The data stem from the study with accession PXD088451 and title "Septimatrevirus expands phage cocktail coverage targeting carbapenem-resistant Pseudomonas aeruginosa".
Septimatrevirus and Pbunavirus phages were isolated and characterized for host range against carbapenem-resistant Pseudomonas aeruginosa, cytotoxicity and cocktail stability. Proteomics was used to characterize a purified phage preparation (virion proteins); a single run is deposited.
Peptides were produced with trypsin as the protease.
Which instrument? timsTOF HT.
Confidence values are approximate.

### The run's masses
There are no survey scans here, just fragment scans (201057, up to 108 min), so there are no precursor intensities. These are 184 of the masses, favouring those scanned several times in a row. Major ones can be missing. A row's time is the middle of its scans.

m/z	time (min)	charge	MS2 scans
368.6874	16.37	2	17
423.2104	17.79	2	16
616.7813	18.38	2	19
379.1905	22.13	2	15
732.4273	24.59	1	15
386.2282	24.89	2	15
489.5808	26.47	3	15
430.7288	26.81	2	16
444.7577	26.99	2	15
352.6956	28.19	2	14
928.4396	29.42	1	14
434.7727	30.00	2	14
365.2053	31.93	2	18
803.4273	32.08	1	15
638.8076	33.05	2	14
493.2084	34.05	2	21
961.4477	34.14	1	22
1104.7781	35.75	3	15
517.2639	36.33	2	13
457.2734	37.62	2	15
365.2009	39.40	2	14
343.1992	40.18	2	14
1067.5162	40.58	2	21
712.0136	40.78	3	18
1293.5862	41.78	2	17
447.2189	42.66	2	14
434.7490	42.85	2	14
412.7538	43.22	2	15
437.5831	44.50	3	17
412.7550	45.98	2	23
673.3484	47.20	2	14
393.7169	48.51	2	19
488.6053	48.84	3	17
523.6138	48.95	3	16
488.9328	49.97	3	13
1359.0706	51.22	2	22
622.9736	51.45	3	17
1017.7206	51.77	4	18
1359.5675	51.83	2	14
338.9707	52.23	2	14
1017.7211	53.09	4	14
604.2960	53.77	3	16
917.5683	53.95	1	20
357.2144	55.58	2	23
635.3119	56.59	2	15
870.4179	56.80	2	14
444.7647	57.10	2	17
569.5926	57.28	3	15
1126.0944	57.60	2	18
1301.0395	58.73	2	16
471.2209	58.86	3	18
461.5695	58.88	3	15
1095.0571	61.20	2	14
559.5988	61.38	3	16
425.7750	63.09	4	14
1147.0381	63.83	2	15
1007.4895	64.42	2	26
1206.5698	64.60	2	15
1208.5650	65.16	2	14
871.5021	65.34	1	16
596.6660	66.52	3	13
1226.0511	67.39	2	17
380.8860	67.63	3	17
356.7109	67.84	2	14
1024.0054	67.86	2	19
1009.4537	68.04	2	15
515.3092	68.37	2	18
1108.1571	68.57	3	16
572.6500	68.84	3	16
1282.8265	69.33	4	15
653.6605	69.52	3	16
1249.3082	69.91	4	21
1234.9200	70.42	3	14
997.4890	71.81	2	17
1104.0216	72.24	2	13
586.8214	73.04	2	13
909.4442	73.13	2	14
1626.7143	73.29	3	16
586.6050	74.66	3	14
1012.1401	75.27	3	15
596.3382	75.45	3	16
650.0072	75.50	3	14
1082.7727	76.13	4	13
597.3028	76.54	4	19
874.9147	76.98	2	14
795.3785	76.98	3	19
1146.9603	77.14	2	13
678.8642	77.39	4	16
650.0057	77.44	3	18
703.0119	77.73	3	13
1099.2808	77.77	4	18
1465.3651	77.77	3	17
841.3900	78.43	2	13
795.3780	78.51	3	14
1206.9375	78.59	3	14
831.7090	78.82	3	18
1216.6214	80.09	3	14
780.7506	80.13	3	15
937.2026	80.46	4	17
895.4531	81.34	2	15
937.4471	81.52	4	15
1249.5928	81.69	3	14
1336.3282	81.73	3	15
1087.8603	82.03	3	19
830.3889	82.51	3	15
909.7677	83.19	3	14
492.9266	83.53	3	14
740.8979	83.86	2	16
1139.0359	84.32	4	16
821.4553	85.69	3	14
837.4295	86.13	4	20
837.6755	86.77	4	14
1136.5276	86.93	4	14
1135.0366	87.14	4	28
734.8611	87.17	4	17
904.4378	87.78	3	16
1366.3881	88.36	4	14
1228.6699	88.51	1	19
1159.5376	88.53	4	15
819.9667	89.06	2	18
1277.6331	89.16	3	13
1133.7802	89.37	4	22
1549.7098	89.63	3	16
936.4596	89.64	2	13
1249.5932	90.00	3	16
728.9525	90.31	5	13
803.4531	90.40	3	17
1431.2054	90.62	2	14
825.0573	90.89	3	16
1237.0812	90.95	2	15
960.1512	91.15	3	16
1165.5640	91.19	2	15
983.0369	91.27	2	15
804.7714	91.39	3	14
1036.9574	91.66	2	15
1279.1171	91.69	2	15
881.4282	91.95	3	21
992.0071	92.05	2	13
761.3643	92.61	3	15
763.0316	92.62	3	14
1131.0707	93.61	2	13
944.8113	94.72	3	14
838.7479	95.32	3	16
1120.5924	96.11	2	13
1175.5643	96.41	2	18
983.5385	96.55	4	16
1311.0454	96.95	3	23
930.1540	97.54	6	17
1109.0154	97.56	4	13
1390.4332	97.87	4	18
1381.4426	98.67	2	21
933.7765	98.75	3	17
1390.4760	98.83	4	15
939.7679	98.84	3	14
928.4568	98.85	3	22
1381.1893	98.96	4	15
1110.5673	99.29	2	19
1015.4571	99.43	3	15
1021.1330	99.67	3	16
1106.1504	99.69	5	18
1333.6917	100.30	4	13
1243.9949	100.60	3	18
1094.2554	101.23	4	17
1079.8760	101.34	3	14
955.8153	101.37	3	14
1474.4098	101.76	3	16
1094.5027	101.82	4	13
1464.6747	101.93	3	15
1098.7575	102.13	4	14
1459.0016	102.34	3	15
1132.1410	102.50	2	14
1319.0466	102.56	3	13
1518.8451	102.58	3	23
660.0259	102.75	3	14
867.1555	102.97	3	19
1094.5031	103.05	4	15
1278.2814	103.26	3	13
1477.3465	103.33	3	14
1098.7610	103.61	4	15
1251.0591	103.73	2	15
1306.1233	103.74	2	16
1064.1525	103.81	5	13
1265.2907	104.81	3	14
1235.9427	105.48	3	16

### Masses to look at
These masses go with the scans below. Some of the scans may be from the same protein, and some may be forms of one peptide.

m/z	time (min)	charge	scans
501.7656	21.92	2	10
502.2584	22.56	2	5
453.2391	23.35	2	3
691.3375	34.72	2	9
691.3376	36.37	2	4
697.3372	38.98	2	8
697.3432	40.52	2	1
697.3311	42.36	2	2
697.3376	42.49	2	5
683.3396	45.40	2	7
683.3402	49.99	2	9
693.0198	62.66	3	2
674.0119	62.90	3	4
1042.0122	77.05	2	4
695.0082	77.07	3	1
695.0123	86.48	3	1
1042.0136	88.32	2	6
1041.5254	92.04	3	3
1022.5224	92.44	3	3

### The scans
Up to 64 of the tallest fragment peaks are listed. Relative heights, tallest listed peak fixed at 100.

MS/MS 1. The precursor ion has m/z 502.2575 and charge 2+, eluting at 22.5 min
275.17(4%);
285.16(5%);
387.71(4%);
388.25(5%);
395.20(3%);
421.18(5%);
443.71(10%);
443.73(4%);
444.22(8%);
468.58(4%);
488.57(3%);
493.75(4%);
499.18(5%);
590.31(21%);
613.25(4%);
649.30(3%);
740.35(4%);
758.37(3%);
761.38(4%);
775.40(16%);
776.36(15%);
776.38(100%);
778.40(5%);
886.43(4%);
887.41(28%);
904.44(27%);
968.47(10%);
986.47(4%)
Sequence: VQGESN[Deamidated]IQK (fairly confident)
Labelled peaks: y7 776.38, y8-NH3 887.41, y8 904.44, y5 590.31, y8-H2O 2+ 443.71, y3 388.25, y2 275.17, parent-NH3 2+ 493.75, y8-H2O 886.43, y7-H2O 758.37

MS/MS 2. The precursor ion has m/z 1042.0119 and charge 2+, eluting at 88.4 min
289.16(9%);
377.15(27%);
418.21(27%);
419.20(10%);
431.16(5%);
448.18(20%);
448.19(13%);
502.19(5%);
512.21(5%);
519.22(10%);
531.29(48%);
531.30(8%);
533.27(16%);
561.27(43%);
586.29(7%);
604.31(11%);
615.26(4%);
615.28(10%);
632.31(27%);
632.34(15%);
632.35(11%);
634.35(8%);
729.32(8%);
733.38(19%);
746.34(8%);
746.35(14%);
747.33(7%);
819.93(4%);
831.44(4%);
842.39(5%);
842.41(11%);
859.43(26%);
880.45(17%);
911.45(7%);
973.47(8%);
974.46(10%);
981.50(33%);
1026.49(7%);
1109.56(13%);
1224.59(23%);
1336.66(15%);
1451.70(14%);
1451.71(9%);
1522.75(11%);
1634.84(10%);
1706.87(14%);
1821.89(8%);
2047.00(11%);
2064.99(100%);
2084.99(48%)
Sequence: FNDALANLN[Deamidated]QTFTTLENR (confident)
Labelled peaks: y4 531.29, b5 561.27, y8 981.50, b6 632.31, y3 418.21, b3 377.15, b8 859.43, y10 1224.59, b4 448.18, y6 733.38, y7 880.45, a5 533.27, y5 632.34, b13 1451.70, y15 1706.87, y9 1109.56, a6 604.31, y13 1522.75, b8-NH3 842.41, b6-NH3 615.28, b9 974.46, y2 289.16, y12 1451.71, b7-NH3 729.32, b7 746.34, y16 1821.89, y16 2+ 911.45, b4-NH3 431.16

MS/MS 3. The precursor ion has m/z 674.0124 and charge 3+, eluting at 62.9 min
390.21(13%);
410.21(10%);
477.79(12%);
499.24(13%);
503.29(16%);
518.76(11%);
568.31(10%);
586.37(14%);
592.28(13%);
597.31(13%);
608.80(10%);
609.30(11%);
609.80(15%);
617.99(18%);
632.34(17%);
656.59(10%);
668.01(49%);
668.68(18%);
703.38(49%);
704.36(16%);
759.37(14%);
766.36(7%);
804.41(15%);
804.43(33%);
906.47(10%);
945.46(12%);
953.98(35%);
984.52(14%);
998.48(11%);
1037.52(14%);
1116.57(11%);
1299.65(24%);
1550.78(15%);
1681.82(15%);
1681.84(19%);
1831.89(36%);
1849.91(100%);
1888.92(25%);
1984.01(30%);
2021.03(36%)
Sequence: IGPAMGKVTEMTTAELQSR (confident)
Labelled peaks: y17 1849.91, y6 703.38, parent-H2O 3+ 668.01, y17-H2O 1831.89, y18 2+ 953.98, y7 804.43, y18-H2O 1888.92, b13-H2O 1299.65, y5 632.34, y4 503.29, y15 1681.82, b12 2+ iso2 609.80, y14 1550.78, b10 984.52, b15 2+ 759.37, y3 390.21, y18-NH3 2+ 945.46, b12 2+ iso1 609.30, y9 2+ 518.76, b12 2+ 608.80

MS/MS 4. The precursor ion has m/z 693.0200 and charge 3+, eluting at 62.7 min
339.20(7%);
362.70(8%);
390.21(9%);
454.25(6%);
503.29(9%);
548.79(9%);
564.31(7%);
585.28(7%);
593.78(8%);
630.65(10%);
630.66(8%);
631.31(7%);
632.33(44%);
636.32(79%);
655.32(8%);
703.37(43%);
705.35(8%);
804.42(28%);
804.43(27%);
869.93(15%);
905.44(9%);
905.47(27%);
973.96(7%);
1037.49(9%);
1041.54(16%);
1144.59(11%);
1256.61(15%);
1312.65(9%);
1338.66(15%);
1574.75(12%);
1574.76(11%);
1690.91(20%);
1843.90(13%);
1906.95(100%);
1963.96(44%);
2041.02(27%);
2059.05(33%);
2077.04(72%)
Relative to scan 3, the neutral mass is about 57.02 Da heavier. Shared peaks include scan 3's y3, y4, y5, y6 and y7. Moved by the same mass: scan 3's b10 to 1041.54, y17 to 1906.95.
Sequence: IGPAMGK[Carbamidomethyl]VTEMTTAELQSR (tentative); or IGPAMGKVTE[Carbamidomethyl]MTTAELQSR (doubtful); or IGPAM[Carbamidomethyl]GKVTEMTTAELQSR (doubtful)
The peaks do not settle the modification site.
Labelled peaks for the first candidate: y17 1906.95, y17 3+ 636.32, parent 2077.04, y18 1963.96, y5 632.33, y6 703.37, y7 804.42, y8 905.47, b10 1041.54, y15 2+ 869.93, b12-NH3 1256.61, b15 1574.76, y3 390.21, y16 2+ 905.44, y4 503.29, y18 3+ 655.32, y18-NH3 2+ 973.96, b4 339.20

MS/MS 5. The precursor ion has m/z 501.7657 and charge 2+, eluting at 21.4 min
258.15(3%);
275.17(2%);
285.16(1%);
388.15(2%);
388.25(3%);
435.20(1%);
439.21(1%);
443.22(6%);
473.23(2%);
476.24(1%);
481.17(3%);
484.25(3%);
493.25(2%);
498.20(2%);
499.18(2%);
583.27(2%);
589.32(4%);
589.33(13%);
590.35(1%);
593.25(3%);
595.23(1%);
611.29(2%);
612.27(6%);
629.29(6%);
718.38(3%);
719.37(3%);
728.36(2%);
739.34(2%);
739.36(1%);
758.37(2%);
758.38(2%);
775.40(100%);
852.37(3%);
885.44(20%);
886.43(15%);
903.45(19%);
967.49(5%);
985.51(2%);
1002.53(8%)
Compared with scan 1, this peptide measures about 0.98 Da lighter. Recurring here: that scan's y2 and y3. Moved by the same mass: that scan's y5 to 589.33, y7 to 775.40, y8 to 903.45.
Sequence: VQGESNIQK (confident)
Labelled peaks: y7 775.40, y8-H2O 885.44, y8 903.45, y8-NH3 886.43, y5 589.33, parent 1002.53, y8-H2O 2+ 443.22, y3 388.25, y2-NH3 258.15, y6 718.38, y7-NH3 758.37, b7 728.36, y2 275.17, parent-NH3 2+ 493.25, b3 285.16

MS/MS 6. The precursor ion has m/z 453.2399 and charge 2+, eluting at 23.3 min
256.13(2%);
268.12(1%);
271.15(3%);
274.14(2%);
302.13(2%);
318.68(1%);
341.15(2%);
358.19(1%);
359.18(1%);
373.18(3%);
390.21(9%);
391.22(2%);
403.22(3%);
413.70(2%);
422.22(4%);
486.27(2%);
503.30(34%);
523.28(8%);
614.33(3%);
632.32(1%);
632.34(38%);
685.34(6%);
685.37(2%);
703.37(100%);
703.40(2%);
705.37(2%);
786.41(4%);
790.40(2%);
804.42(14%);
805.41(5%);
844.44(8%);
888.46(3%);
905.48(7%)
Compared with scan 3, this peptide measures about 1114.55 Da lighter. Shared peaks include scan 3's y3, y4, y5, y6 and y7.
Sequence: TTAELQSR (confident)
Labelled peaks: y6 703.37, y5 632.34, y4 503.30, y7 804.42, y3 390.21, y7-H2O 786.41, y3-NH3 373.18, y5-H2O 614.33, b3 274.14, y4-NH3 486.27, b3-H2O 256.13, y6-H2O 685.37

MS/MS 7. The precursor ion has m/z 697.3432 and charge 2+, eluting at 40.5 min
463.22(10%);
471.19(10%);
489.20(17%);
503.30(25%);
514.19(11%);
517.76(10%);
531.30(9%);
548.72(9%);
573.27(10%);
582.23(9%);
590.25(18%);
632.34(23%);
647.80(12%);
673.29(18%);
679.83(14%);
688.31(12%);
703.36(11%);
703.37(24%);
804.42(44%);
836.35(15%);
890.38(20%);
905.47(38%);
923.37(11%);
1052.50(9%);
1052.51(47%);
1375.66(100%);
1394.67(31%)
Relative to scan 6, this peptide measures about 488.21 Da heavier. Shared peaks include scan 6's y4, y5, y6 and y7.
Sequence: [Formyl]-VTEMTTAELQSR (leaning); or VT[Formyl]EMTTAELQSR (doubtful)
The peaks do not settle the modification site.
Labelled peaks for the first candidate: y7 804.42, y8 905.47, y4 503.30, y6 703.37, y5 632.34, b6-H2O 673.29, b5 590.25, b4 489.20, b4-H2O 471.19

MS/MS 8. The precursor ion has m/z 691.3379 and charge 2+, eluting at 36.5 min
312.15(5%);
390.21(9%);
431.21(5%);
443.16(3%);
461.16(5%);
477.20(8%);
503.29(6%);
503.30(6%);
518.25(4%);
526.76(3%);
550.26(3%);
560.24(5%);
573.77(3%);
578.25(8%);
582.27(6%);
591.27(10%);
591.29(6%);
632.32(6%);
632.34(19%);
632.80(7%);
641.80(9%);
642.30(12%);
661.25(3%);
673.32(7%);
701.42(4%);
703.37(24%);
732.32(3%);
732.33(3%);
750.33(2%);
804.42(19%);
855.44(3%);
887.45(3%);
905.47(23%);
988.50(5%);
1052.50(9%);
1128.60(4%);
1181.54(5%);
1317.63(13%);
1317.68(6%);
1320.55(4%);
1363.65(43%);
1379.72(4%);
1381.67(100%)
Relative to scan 6, this peptide measures about 476.20 Da heavier. Shared peaks include that scan's y3, y4, y5, y6 and y7. Moved by the same mass: that scan's b3 to 750.33 (b7 here).
Sequence: VTEM[Oxidation]TTAELQSR (confident)
Labelled peaks: parent 1381.67, y6 703.37, y8 905.47, y7 804.42, y5 632.34, y11 2+ iso1 642.30, y10 2+ 591.27, y9 1052.50, y3 390.21, y11 2+ 641.80, b5 578.25, b4 477.20, y11-H2O 2+ 632.80, y4 503.30, y10-H2O 2+ 582.27, b5-H2O 560.24, y10 1181.54, b3-H2O 312.15, y9-CH4SO 988.50, y9-NH3 2+ 518.25, y9 2+ 526.76, y8-H2O 887.45, b7-H2O 732.33, a5 550.26, b7 750.33

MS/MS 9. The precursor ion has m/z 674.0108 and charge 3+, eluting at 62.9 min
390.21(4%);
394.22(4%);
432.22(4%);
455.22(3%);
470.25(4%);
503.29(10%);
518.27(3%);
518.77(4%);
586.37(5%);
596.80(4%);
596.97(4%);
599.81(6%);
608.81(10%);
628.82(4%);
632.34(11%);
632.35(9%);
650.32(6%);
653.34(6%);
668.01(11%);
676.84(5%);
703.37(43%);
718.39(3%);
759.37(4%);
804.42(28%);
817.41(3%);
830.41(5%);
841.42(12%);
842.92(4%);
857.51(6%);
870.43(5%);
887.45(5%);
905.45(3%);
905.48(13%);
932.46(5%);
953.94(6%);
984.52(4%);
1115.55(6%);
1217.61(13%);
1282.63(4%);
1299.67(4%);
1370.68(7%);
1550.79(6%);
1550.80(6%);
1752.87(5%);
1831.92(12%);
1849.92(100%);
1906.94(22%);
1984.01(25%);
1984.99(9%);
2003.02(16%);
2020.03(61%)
Same precursor as scan 3 and at about the same time. Recurring here: scan 3's y3, y4, y5, y6, y7, y9 2+, y14 and y17.
Sequence: IGPAMGKVTEMTTAELQSR (confident)
Labelled peaks: y17 1849.92, parent 2020.03, y6 703.37, y7 804.42, y18 1906.94, y8 905.48, y15 2+ 841.42, y17-H2O 1831.92, parent-H2O 3+ 668.01, y5 632.34, b12 2+ 608.81, y4 503.29, b14-H2O 1370.68, b11 1115.55, b12-H2O 2+ 599.81, y14 1550.79, b13-H2O 2+ 650.32, y16 1752.87, y8-H2O 887.45, b10 984.52, y9 2+ 518.77, b15 2+ 759.37, y3 390.21

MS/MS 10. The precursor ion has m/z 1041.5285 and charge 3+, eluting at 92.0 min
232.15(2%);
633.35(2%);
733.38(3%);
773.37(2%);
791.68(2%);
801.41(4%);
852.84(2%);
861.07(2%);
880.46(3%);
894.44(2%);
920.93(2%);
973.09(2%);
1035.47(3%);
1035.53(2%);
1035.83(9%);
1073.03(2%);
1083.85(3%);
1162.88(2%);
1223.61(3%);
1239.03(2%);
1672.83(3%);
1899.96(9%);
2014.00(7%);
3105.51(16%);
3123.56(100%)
Sequence: VQGESNIQK[Carbamidomethyl]FNDALANLNQTFTTLENR (doubtful); or [Carbamidomethyl]-VQGESNIQKFNDALANLNQTFTTLENR (doubtful)
The peaks do not settle the modification site.
Labelled peaks for the first candidate: parent-NH3 3+ 1035.83, b17 1899.96, b18 2014.00, b14 2+ 801.41, b15 1672.83, y6 733.38, y10 1223.61, y7 880.46, parent-H2O 3+ 1035.53

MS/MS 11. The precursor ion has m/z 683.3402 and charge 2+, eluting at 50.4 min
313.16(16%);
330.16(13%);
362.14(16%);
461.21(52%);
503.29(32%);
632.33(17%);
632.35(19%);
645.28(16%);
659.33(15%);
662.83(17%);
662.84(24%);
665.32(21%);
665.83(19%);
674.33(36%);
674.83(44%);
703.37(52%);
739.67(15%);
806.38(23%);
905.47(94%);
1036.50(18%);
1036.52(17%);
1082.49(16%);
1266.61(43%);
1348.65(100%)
Relative to scan 8, the neutral mass is about 16.00 Da lighter. Shared peaks include that scan's y4, y5, y6 and y8. Shifted by that mass: that scan's b4 to 461.21, y9 to 1036.52.
Sequence: VTEMTTAELQSR (confident)
Labelled peaks: y8 905.47, b4 461.21, y6 703.37, parent-NH3 2+ 674.83, y11 1266.61, parent-H2O 2+ 674.33, y4 503.29, y5 632.33, y9 1036.52, b6-H2O 645.28, b3 330.16

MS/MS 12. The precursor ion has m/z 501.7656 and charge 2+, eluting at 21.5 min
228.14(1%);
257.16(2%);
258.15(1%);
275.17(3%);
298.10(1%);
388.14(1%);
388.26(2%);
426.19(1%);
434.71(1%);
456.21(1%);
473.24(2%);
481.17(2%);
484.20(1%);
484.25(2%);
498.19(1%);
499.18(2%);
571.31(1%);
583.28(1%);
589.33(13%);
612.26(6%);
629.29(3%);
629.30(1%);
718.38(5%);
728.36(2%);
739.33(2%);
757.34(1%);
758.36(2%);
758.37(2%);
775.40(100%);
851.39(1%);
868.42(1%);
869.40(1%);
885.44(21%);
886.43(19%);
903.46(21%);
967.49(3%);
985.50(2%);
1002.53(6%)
The same precursor as scan 5 and at about the same time. Shared peaks include that scan's b7, y2, y3, y5, y6, y7 and y8.
Sequence: VQGESNIQK (confident)
Labelled peaks: y7 775.40, y8 903.46, y8-H2O 885.44, y8-NH3 886.43, y5 589.33, parent 1002.53, y6 718.38, y2 275.17, y7-NH3 758.37, y3 388.26, b7 728.36, a3 257.16, y2-NH3 258.15, b5-NH3 484.20, b2 228.14

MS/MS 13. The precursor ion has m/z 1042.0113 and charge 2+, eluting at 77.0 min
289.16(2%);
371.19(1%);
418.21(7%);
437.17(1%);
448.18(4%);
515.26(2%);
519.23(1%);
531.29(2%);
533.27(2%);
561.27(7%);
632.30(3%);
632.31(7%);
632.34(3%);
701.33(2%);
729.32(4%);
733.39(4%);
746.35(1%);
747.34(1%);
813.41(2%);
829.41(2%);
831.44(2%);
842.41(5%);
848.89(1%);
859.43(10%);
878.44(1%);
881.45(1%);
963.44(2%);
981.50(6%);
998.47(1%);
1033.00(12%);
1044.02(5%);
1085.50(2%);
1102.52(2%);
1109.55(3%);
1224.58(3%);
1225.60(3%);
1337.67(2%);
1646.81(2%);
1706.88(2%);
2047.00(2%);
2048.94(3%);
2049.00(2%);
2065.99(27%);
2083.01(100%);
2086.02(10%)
The same precursor as scan 2, but 11 min earlier. The peaks in common include scan 2's y3, y4, y5, y6, y8, y9, y10 and y15.
Sequence: FNDALANLN[Deamidated]QTFTTLENR (fairly confident); or FNDALANLNQ[Deamidated]TFTTLENR (doubtful)
The peaks do not settle the modification site.
Labelled peaks for the first candidate: parent 2083.01, parent-H2O 2+ 1033.00, b8 859.43, b5 561.27, y3 418.21, b6 632.31, y8 981.50, b8-NH3 842.41, y6 733.39, b4 448.18, b7-NH3 729.32, y9 1109.55, y5 632.34, y10 1224.58, y4 531.29, a8 831.44, y2 289.16, y11 1337.67, y15 1706.88, b10 1102.52, b10-NH3 1085.50, int. DALA 371.19, b7 746.35

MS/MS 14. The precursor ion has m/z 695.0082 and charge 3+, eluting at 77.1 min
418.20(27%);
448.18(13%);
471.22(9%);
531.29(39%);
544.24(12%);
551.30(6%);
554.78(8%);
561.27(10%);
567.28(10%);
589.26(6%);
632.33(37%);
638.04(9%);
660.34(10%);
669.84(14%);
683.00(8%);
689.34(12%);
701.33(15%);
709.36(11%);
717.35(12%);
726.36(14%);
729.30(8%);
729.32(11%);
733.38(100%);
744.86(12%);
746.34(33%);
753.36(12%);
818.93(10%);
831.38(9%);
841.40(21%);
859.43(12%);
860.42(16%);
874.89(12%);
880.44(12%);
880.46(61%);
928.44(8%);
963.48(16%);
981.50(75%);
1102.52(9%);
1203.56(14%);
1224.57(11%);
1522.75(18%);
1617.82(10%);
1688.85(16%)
Same neutral mass as scan 13, at another charge and at about the same time. Shared peaks include scan 13's b8, b10, y3, y4, y5, y6, y8 and y10.
Sequence: FNDALANLN[Deamidated]QTFTTLENR (leaning); or FNDALANLNQ[Deamidated]TFTTLENR (doubtful)
The peaks do not settle the modification site.
Labelled peaks for the first candidate: y6 733.38, y8 981.50, y7 880.46, y4 531.29, y5 632.33, b7 746.34, y3 418.20, b8-H2O 841.40, y13 1522.75, y15-H2O 1688.85, y8-H2O 963.48, y12 2+ 726.36, b11 1203.56, b4 448.18, b8 859.43, y12-H2O 2+ 717.35, b5-NH3 544.24, parent-NH3 3+ 689.34, y13-NH3 2+ 753.36, b7-NH3 729.32, y10 1224.57, b5 561.27, y14-H2O 1617.82, y11-H2O 2+ 660.34, int. NLN[Deamidated]Q 471.22, b10 1102.52

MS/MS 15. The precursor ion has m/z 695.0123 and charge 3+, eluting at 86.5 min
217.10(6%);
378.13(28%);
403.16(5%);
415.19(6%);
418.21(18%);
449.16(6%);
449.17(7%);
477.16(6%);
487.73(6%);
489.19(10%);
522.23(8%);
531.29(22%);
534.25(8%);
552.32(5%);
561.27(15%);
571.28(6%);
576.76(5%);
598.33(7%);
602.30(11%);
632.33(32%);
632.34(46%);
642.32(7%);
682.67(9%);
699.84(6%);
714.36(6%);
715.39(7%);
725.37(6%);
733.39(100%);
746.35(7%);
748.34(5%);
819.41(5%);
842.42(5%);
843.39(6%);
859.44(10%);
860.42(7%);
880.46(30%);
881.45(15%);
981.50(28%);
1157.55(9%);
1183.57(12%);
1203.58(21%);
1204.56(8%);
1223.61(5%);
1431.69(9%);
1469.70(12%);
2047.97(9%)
The same neutral mass as scan 2, at another charge, but 2 min earlier. A modification may sit on another residue here, which would move the fragments between the two sites. Shared peaks include scan 2's y3, y4, y5, y6, y7 and y8.
Sequence: FN[Deamidated]DALANLNQTFTTLENR (fairly confident)
Labelled peaks: y6 733.39, y5 632.33, y7 880.46, b3 378.13, y8 981.50, y4 531.29, y3 418.21, b8 860.42, b8-NH3 843.39, b4 449.16, int. N[Deamidated]DAL 415.19, b8-H2O 842.42, y10 1223.61

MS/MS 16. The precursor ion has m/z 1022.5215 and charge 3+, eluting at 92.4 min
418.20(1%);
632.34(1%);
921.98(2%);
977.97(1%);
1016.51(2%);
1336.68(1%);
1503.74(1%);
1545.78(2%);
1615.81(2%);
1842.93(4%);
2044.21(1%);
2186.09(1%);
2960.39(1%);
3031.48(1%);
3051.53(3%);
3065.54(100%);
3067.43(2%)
Against scan 15, this peptide measures about 982.53 Da heavier. The peaks in common include scan 15's y3 and y5. Shifted by that mass: that scan's b8 to 1842.93 (b17 here).
Sequence: VQGESNIQKFNDALANLNQTFTTLENR (tentative)
Labelled peaks: parent 3065.54, b17 1842.93, b15 1615.81, parent-H2O 3+ 1016.51, b17 2+ 921.98, b20 2186.09, y3 418.20, y11 1336.68, y5 632.34, y13-H2O 1503.74

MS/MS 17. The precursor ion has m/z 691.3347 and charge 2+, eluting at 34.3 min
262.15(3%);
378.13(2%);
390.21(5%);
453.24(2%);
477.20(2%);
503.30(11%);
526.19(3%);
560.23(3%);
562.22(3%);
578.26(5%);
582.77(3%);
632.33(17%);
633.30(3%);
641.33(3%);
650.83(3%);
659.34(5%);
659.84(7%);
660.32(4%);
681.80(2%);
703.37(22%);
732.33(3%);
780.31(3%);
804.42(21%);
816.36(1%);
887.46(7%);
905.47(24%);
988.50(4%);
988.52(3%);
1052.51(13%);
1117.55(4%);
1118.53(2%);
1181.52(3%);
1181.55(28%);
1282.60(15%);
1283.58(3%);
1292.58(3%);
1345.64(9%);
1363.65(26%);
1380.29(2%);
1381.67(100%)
The same precursor as scan 8, but 2 min earlier. The peaks in common include that scan's y3, y4, y5, y6, y7, y8, y9 and y10.
Sequence: VTEM[Oxidation]TTAELQSR (confident)
Labelled peaks: parent 1381.67, y10 1181.55, y8 905.47, y6 703.37, y7 804.42, y5 632.33, y11 1282.60, y9 1052.51, y4 503.30, y8-H2O 887.46, y3 390.21, b5 578.26, y10-CH4SO 1117.55, b7-H2O 732.33, y10-NH3 2+ 582.77, y2 262.15, y11-NH3 2+ 633.30, b5-H2O 560.23, int. TEM[Oxidation] 378.13, y8 2+ 453.24, b4 477.20

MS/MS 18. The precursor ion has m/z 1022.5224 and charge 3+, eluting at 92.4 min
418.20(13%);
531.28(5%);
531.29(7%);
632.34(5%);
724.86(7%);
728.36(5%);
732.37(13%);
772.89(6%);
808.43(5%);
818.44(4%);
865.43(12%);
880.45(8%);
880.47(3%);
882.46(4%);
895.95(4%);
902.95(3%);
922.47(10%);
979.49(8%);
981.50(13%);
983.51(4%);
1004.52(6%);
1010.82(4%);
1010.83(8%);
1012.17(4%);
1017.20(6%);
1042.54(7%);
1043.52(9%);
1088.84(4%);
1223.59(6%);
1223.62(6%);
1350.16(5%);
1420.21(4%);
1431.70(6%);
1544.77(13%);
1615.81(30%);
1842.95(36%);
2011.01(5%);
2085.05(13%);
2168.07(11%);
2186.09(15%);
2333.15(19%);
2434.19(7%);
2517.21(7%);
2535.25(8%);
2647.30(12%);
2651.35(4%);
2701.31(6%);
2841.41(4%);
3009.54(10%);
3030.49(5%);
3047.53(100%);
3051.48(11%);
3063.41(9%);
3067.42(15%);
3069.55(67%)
Relative to scan 15, this peptide measures about 982.53 Da heavier. Shared peaks include scan 15's y3, y4, y5, y7, y8 and y10. Moved by the same mass: scan 15's b4 to 1431.70 (b13 here), b8 to 1842.95 (b17 here).
Sequence: VQGESNIQKFNDALANLNQTFTTLENR (fairly confident)
Labelled peaks: b17 1842.95, b15 1615.81, b21 2333.15, b20 2186.09, b19 2085.05, y3 418.20, b14 1544.77, y8 981.50, b16 2+ 865.43, b20-H2O 2168.07, b23 2535.25, y7 880.45, b22 2434.19, b23-H2O 2517.21, y4 531.29, b13 1431.70, b14 2+ 772.89, y10 1223.59, b7 728.36, y5 632.34

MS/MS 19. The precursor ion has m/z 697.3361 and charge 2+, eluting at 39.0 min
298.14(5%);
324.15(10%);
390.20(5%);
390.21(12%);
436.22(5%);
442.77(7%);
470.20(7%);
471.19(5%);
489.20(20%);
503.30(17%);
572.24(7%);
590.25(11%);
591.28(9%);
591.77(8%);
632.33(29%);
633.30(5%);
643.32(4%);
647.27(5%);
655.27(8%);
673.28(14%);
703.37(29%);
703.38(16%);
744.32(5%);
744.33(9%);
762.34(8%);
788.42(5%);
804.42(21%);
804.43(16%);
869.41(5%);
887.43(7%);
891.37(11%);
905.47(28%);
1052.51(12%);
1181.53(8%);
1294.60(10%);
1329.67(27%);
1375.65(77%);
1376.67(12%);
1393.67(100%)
Against scan 11, this peptide measures about 27.99 Da heavier. Shared peaks include scan 11's y4, y5, y6 and y8. Moved by the same mass: that scan's b4 to 489.20.
Sequence: [Formyl]-VTEMTTAELQSR (leaning); or VT[Formyl]EMTTAELQSR (doubtful)
The peaks do not settle the modification site.
Labelled peaks for the first candidate: parent 1393.67, y5 632.33, y6 703.37, y8 905.47, y7 804.42, b4 489.20, y4 503.30, b6-H2O 673.28, b8 891.37, b5 590.25, b7-H2O 744.33, b7 762.34, b5-H2O 572.24, y3 390.20, b4-H2O 471.19

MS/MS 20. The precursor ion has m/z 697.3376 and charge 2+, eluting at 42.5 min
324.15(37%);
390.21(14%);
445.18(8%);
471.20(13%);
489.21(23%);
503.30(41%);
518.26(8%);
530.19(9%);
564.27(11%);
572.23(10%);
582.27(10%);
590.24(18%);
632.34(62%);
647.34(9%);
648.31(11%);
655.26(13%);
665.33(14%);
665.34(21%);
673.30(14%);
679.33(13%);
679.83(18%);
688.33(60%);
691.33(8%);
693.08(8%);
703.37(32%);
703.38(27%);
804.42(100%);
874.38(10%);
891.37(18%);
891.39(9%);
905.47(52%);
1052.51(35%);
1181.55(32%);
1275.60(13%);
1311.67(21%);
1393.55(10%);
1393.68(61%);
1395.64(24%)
Against scan 11, this peptide measures about 27.99 Da heavier. Recurring here: that scan's y4, y5, y6 and y8. Shifted by that mass: that scan's b4 to 489.21.
Sequence: [Formyl]-VTEMTTAELQSR (fairly confident)
Labelled peaks: y7 804.42, y5 632.34, parent-H2O 2+ 688.33, y8 905.47, y4 503.30, y6 703.37, b4 489.21, b5 590.24, b8 891.37, y3 390.21, b6-H2O 673.30, b4-H2O 471.20, b5-H2O 572.23

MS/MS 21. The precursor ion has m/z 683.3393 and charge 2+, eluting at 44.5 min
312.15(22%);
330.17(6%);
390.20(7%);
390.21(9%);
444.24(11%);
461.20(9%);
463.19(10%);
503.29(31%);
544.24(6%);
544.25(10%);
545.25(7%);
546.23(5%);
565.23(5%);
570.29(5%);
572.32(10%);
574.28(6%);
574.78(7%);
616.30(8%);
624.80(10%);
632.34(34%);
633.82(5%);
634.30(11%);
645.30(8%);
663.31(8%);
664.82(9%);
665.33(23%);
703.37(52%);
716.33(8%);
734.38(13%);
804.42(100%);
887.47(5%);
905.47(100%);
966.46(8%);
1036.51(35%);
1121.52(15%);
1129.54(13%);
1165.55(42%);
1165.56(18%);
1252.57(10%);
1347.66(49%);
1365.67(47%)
Same precursor as scan 11, but 6 min earlier. Recurring here: that scan's b3, b4, y4, y5, y6, y8 and y9.
Sequence: VTEMTTAELQSR (confident)
Labelled peaks: y7 804.42, y8 905.47, y6 703.37, parent 1365.67, y10 1165.55, y9 1036.51, y5 632.34, y4 503.29, b3-H2O 312.15, y8-H2O 2+ 444.24, int. TEMT 463.19, y11-H2O 2+ 624.80, y3 390.21, b4 461.20, b6 663.31, b6-H2O 645.30, b7-H2O 716.33, y10-H2O 2+ iso1 574.78, b3 330.17, b5-H2O 544.24, y10-H2O 2+ 574.28, y8-H2O 887.47

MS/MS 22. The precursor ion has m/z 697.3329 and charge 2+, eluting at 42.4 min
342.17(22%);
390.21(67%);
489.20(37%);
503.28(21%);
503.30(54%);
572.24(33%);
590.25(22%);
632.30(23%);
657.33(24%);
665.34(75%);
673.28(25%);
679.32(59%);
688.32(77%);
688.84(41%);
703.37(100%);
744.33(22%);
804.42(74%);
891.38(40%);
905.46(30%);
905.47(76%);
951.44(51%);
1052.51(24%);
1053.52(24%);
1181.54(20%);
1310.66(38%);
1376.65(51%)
Sequence: [Formyl]-VTEMTTAELQSR (doubtful)
Labelled peaks: y6 703.37, y8 905.47, y7 804.42, y3 390.21, y4 503.30, b8 891.38, b4 489.20, b5-H2O 572.24, b6-H2O 673.28, b7-H2O 744.33, b5 590.25

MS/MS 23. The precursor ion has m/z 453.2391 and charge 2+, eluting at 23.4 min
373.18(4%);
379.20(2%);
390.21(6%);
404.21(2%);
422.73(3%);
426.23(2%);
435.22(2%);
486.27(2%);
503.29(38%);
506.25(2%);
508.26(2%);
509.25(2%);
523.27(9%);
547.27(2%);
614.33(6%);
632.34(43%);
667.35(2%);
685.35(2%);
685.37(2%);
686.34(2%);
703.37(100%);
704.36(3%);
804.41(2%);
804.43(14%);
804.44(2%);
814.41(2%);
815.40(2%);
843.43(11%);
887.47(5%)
Same precursor as scan 6 and at about the same time. Shared peaks include scan 6's y3, y4, y5, y6 and y7.
Sequence: TTAELQSR (confident)
Labelled peaks: y6 703.37, y5 632.34, y4 503.29, y7 804.43, y5-H2O 614.33, y3 390.21, y3-NH3 373.18, y6-H2O 685.37, y6-NH3 686.34, y4-NH3 486.27

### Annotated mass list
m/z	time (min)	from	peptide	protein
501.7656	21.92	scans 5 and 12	VQGESNIQK	Internal (Core) protein (A0A6M4B765)
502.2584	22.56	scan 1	VQGESN[Deamidated]IQK	Internal (Core) protein (A0A6M4B765)
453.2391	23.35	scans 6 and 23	TTAELQSR	Internal (Core) protein (A0A6M4B765)
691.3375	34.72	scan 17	VTEM[Oxidation]TTAELQSR	Internal (Core) protein (A0A6M4B765)
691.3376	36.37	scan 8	VTEM[Oxidation]TTAELQSR	Internal (Core) protein (A0A6M4B765)
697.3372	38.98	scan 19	[Formyl]-VTEMTTAELQSR (site uncertain)	Internal (Core) protein (A0A6M4B765)
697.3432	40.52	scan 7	[Formyl]-VTEMTTAELQSR (site uncertain)	Internal (Core) protein (A0A6M4B765)
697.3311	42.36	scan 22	[Formyl]-VTEMTTAELQSR (only a guess)	Internal (Core) protein (A0A6M4B765), if the peptide is right
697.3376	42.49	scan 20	[Formyl]-VTEMTTAELQSR	Internal (Core) protein (A0A6M4B765)
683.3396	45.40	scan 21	VTEMTTAELQSR	Internal (Core) protein (A0A6M4B765)
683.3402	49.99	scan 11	VTEMTTAELQSR	Internal (Core) protein (A0A6M4B765)
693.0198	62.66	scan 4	IGPAMGK[Carbamidomethyl]VTEMTTAELQSR (uncertain)	Internal (Core) protein (A0A6M4B765), if the peptide is right
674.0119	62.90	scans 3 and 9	IGPAMGKVTEMTTAELQSR	Internal (Core) protein (A0A6M4B765)
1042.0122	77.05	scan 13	FNDALANLN[Deamidated]QTFTTLENR (site uncertain)	Internal (Core) protein (A0A6M4B765)
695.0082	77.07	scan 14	FNDALANLN[Deamidated]QTFTTLENR (site uncertain)	Internal (Core) protein (A0A6M4B765)
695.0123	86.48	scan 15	FN[Deamidated]DALANLNQTFTTLENR	Internal (Core) protein (A0A6M4B765)
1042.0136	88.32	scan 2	FNDALANLN[Deamidated]QTFTTLENR	Internal (Core) protein (A0A6M4B765)
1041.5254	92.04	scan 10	VQGESNIQK[Carbamidomethyl]FNDALANLNQTFTTLENR (only a guess)	Internal (Core) protein (A0A6M4B765), if the peptide is right
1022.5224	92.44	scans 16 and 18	VQGESNIQKFNDALANLNQTFTTLENR	Internal (Core) protein (A0A6M4B765)

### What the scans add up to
- Scans 1, 2, 3, 5, 6, 7, 8, 9, 11, 12, 13, 14, 15, 17, 18, 19, 20, 21 and 23: 6 peptides of Internal (Core) protein (A0A6M4B765, Pseudomonas phage Epa15). These scans cover residues 221-266 of its 858 residues. Scans 4, 10, 16 and 22 may belong here too.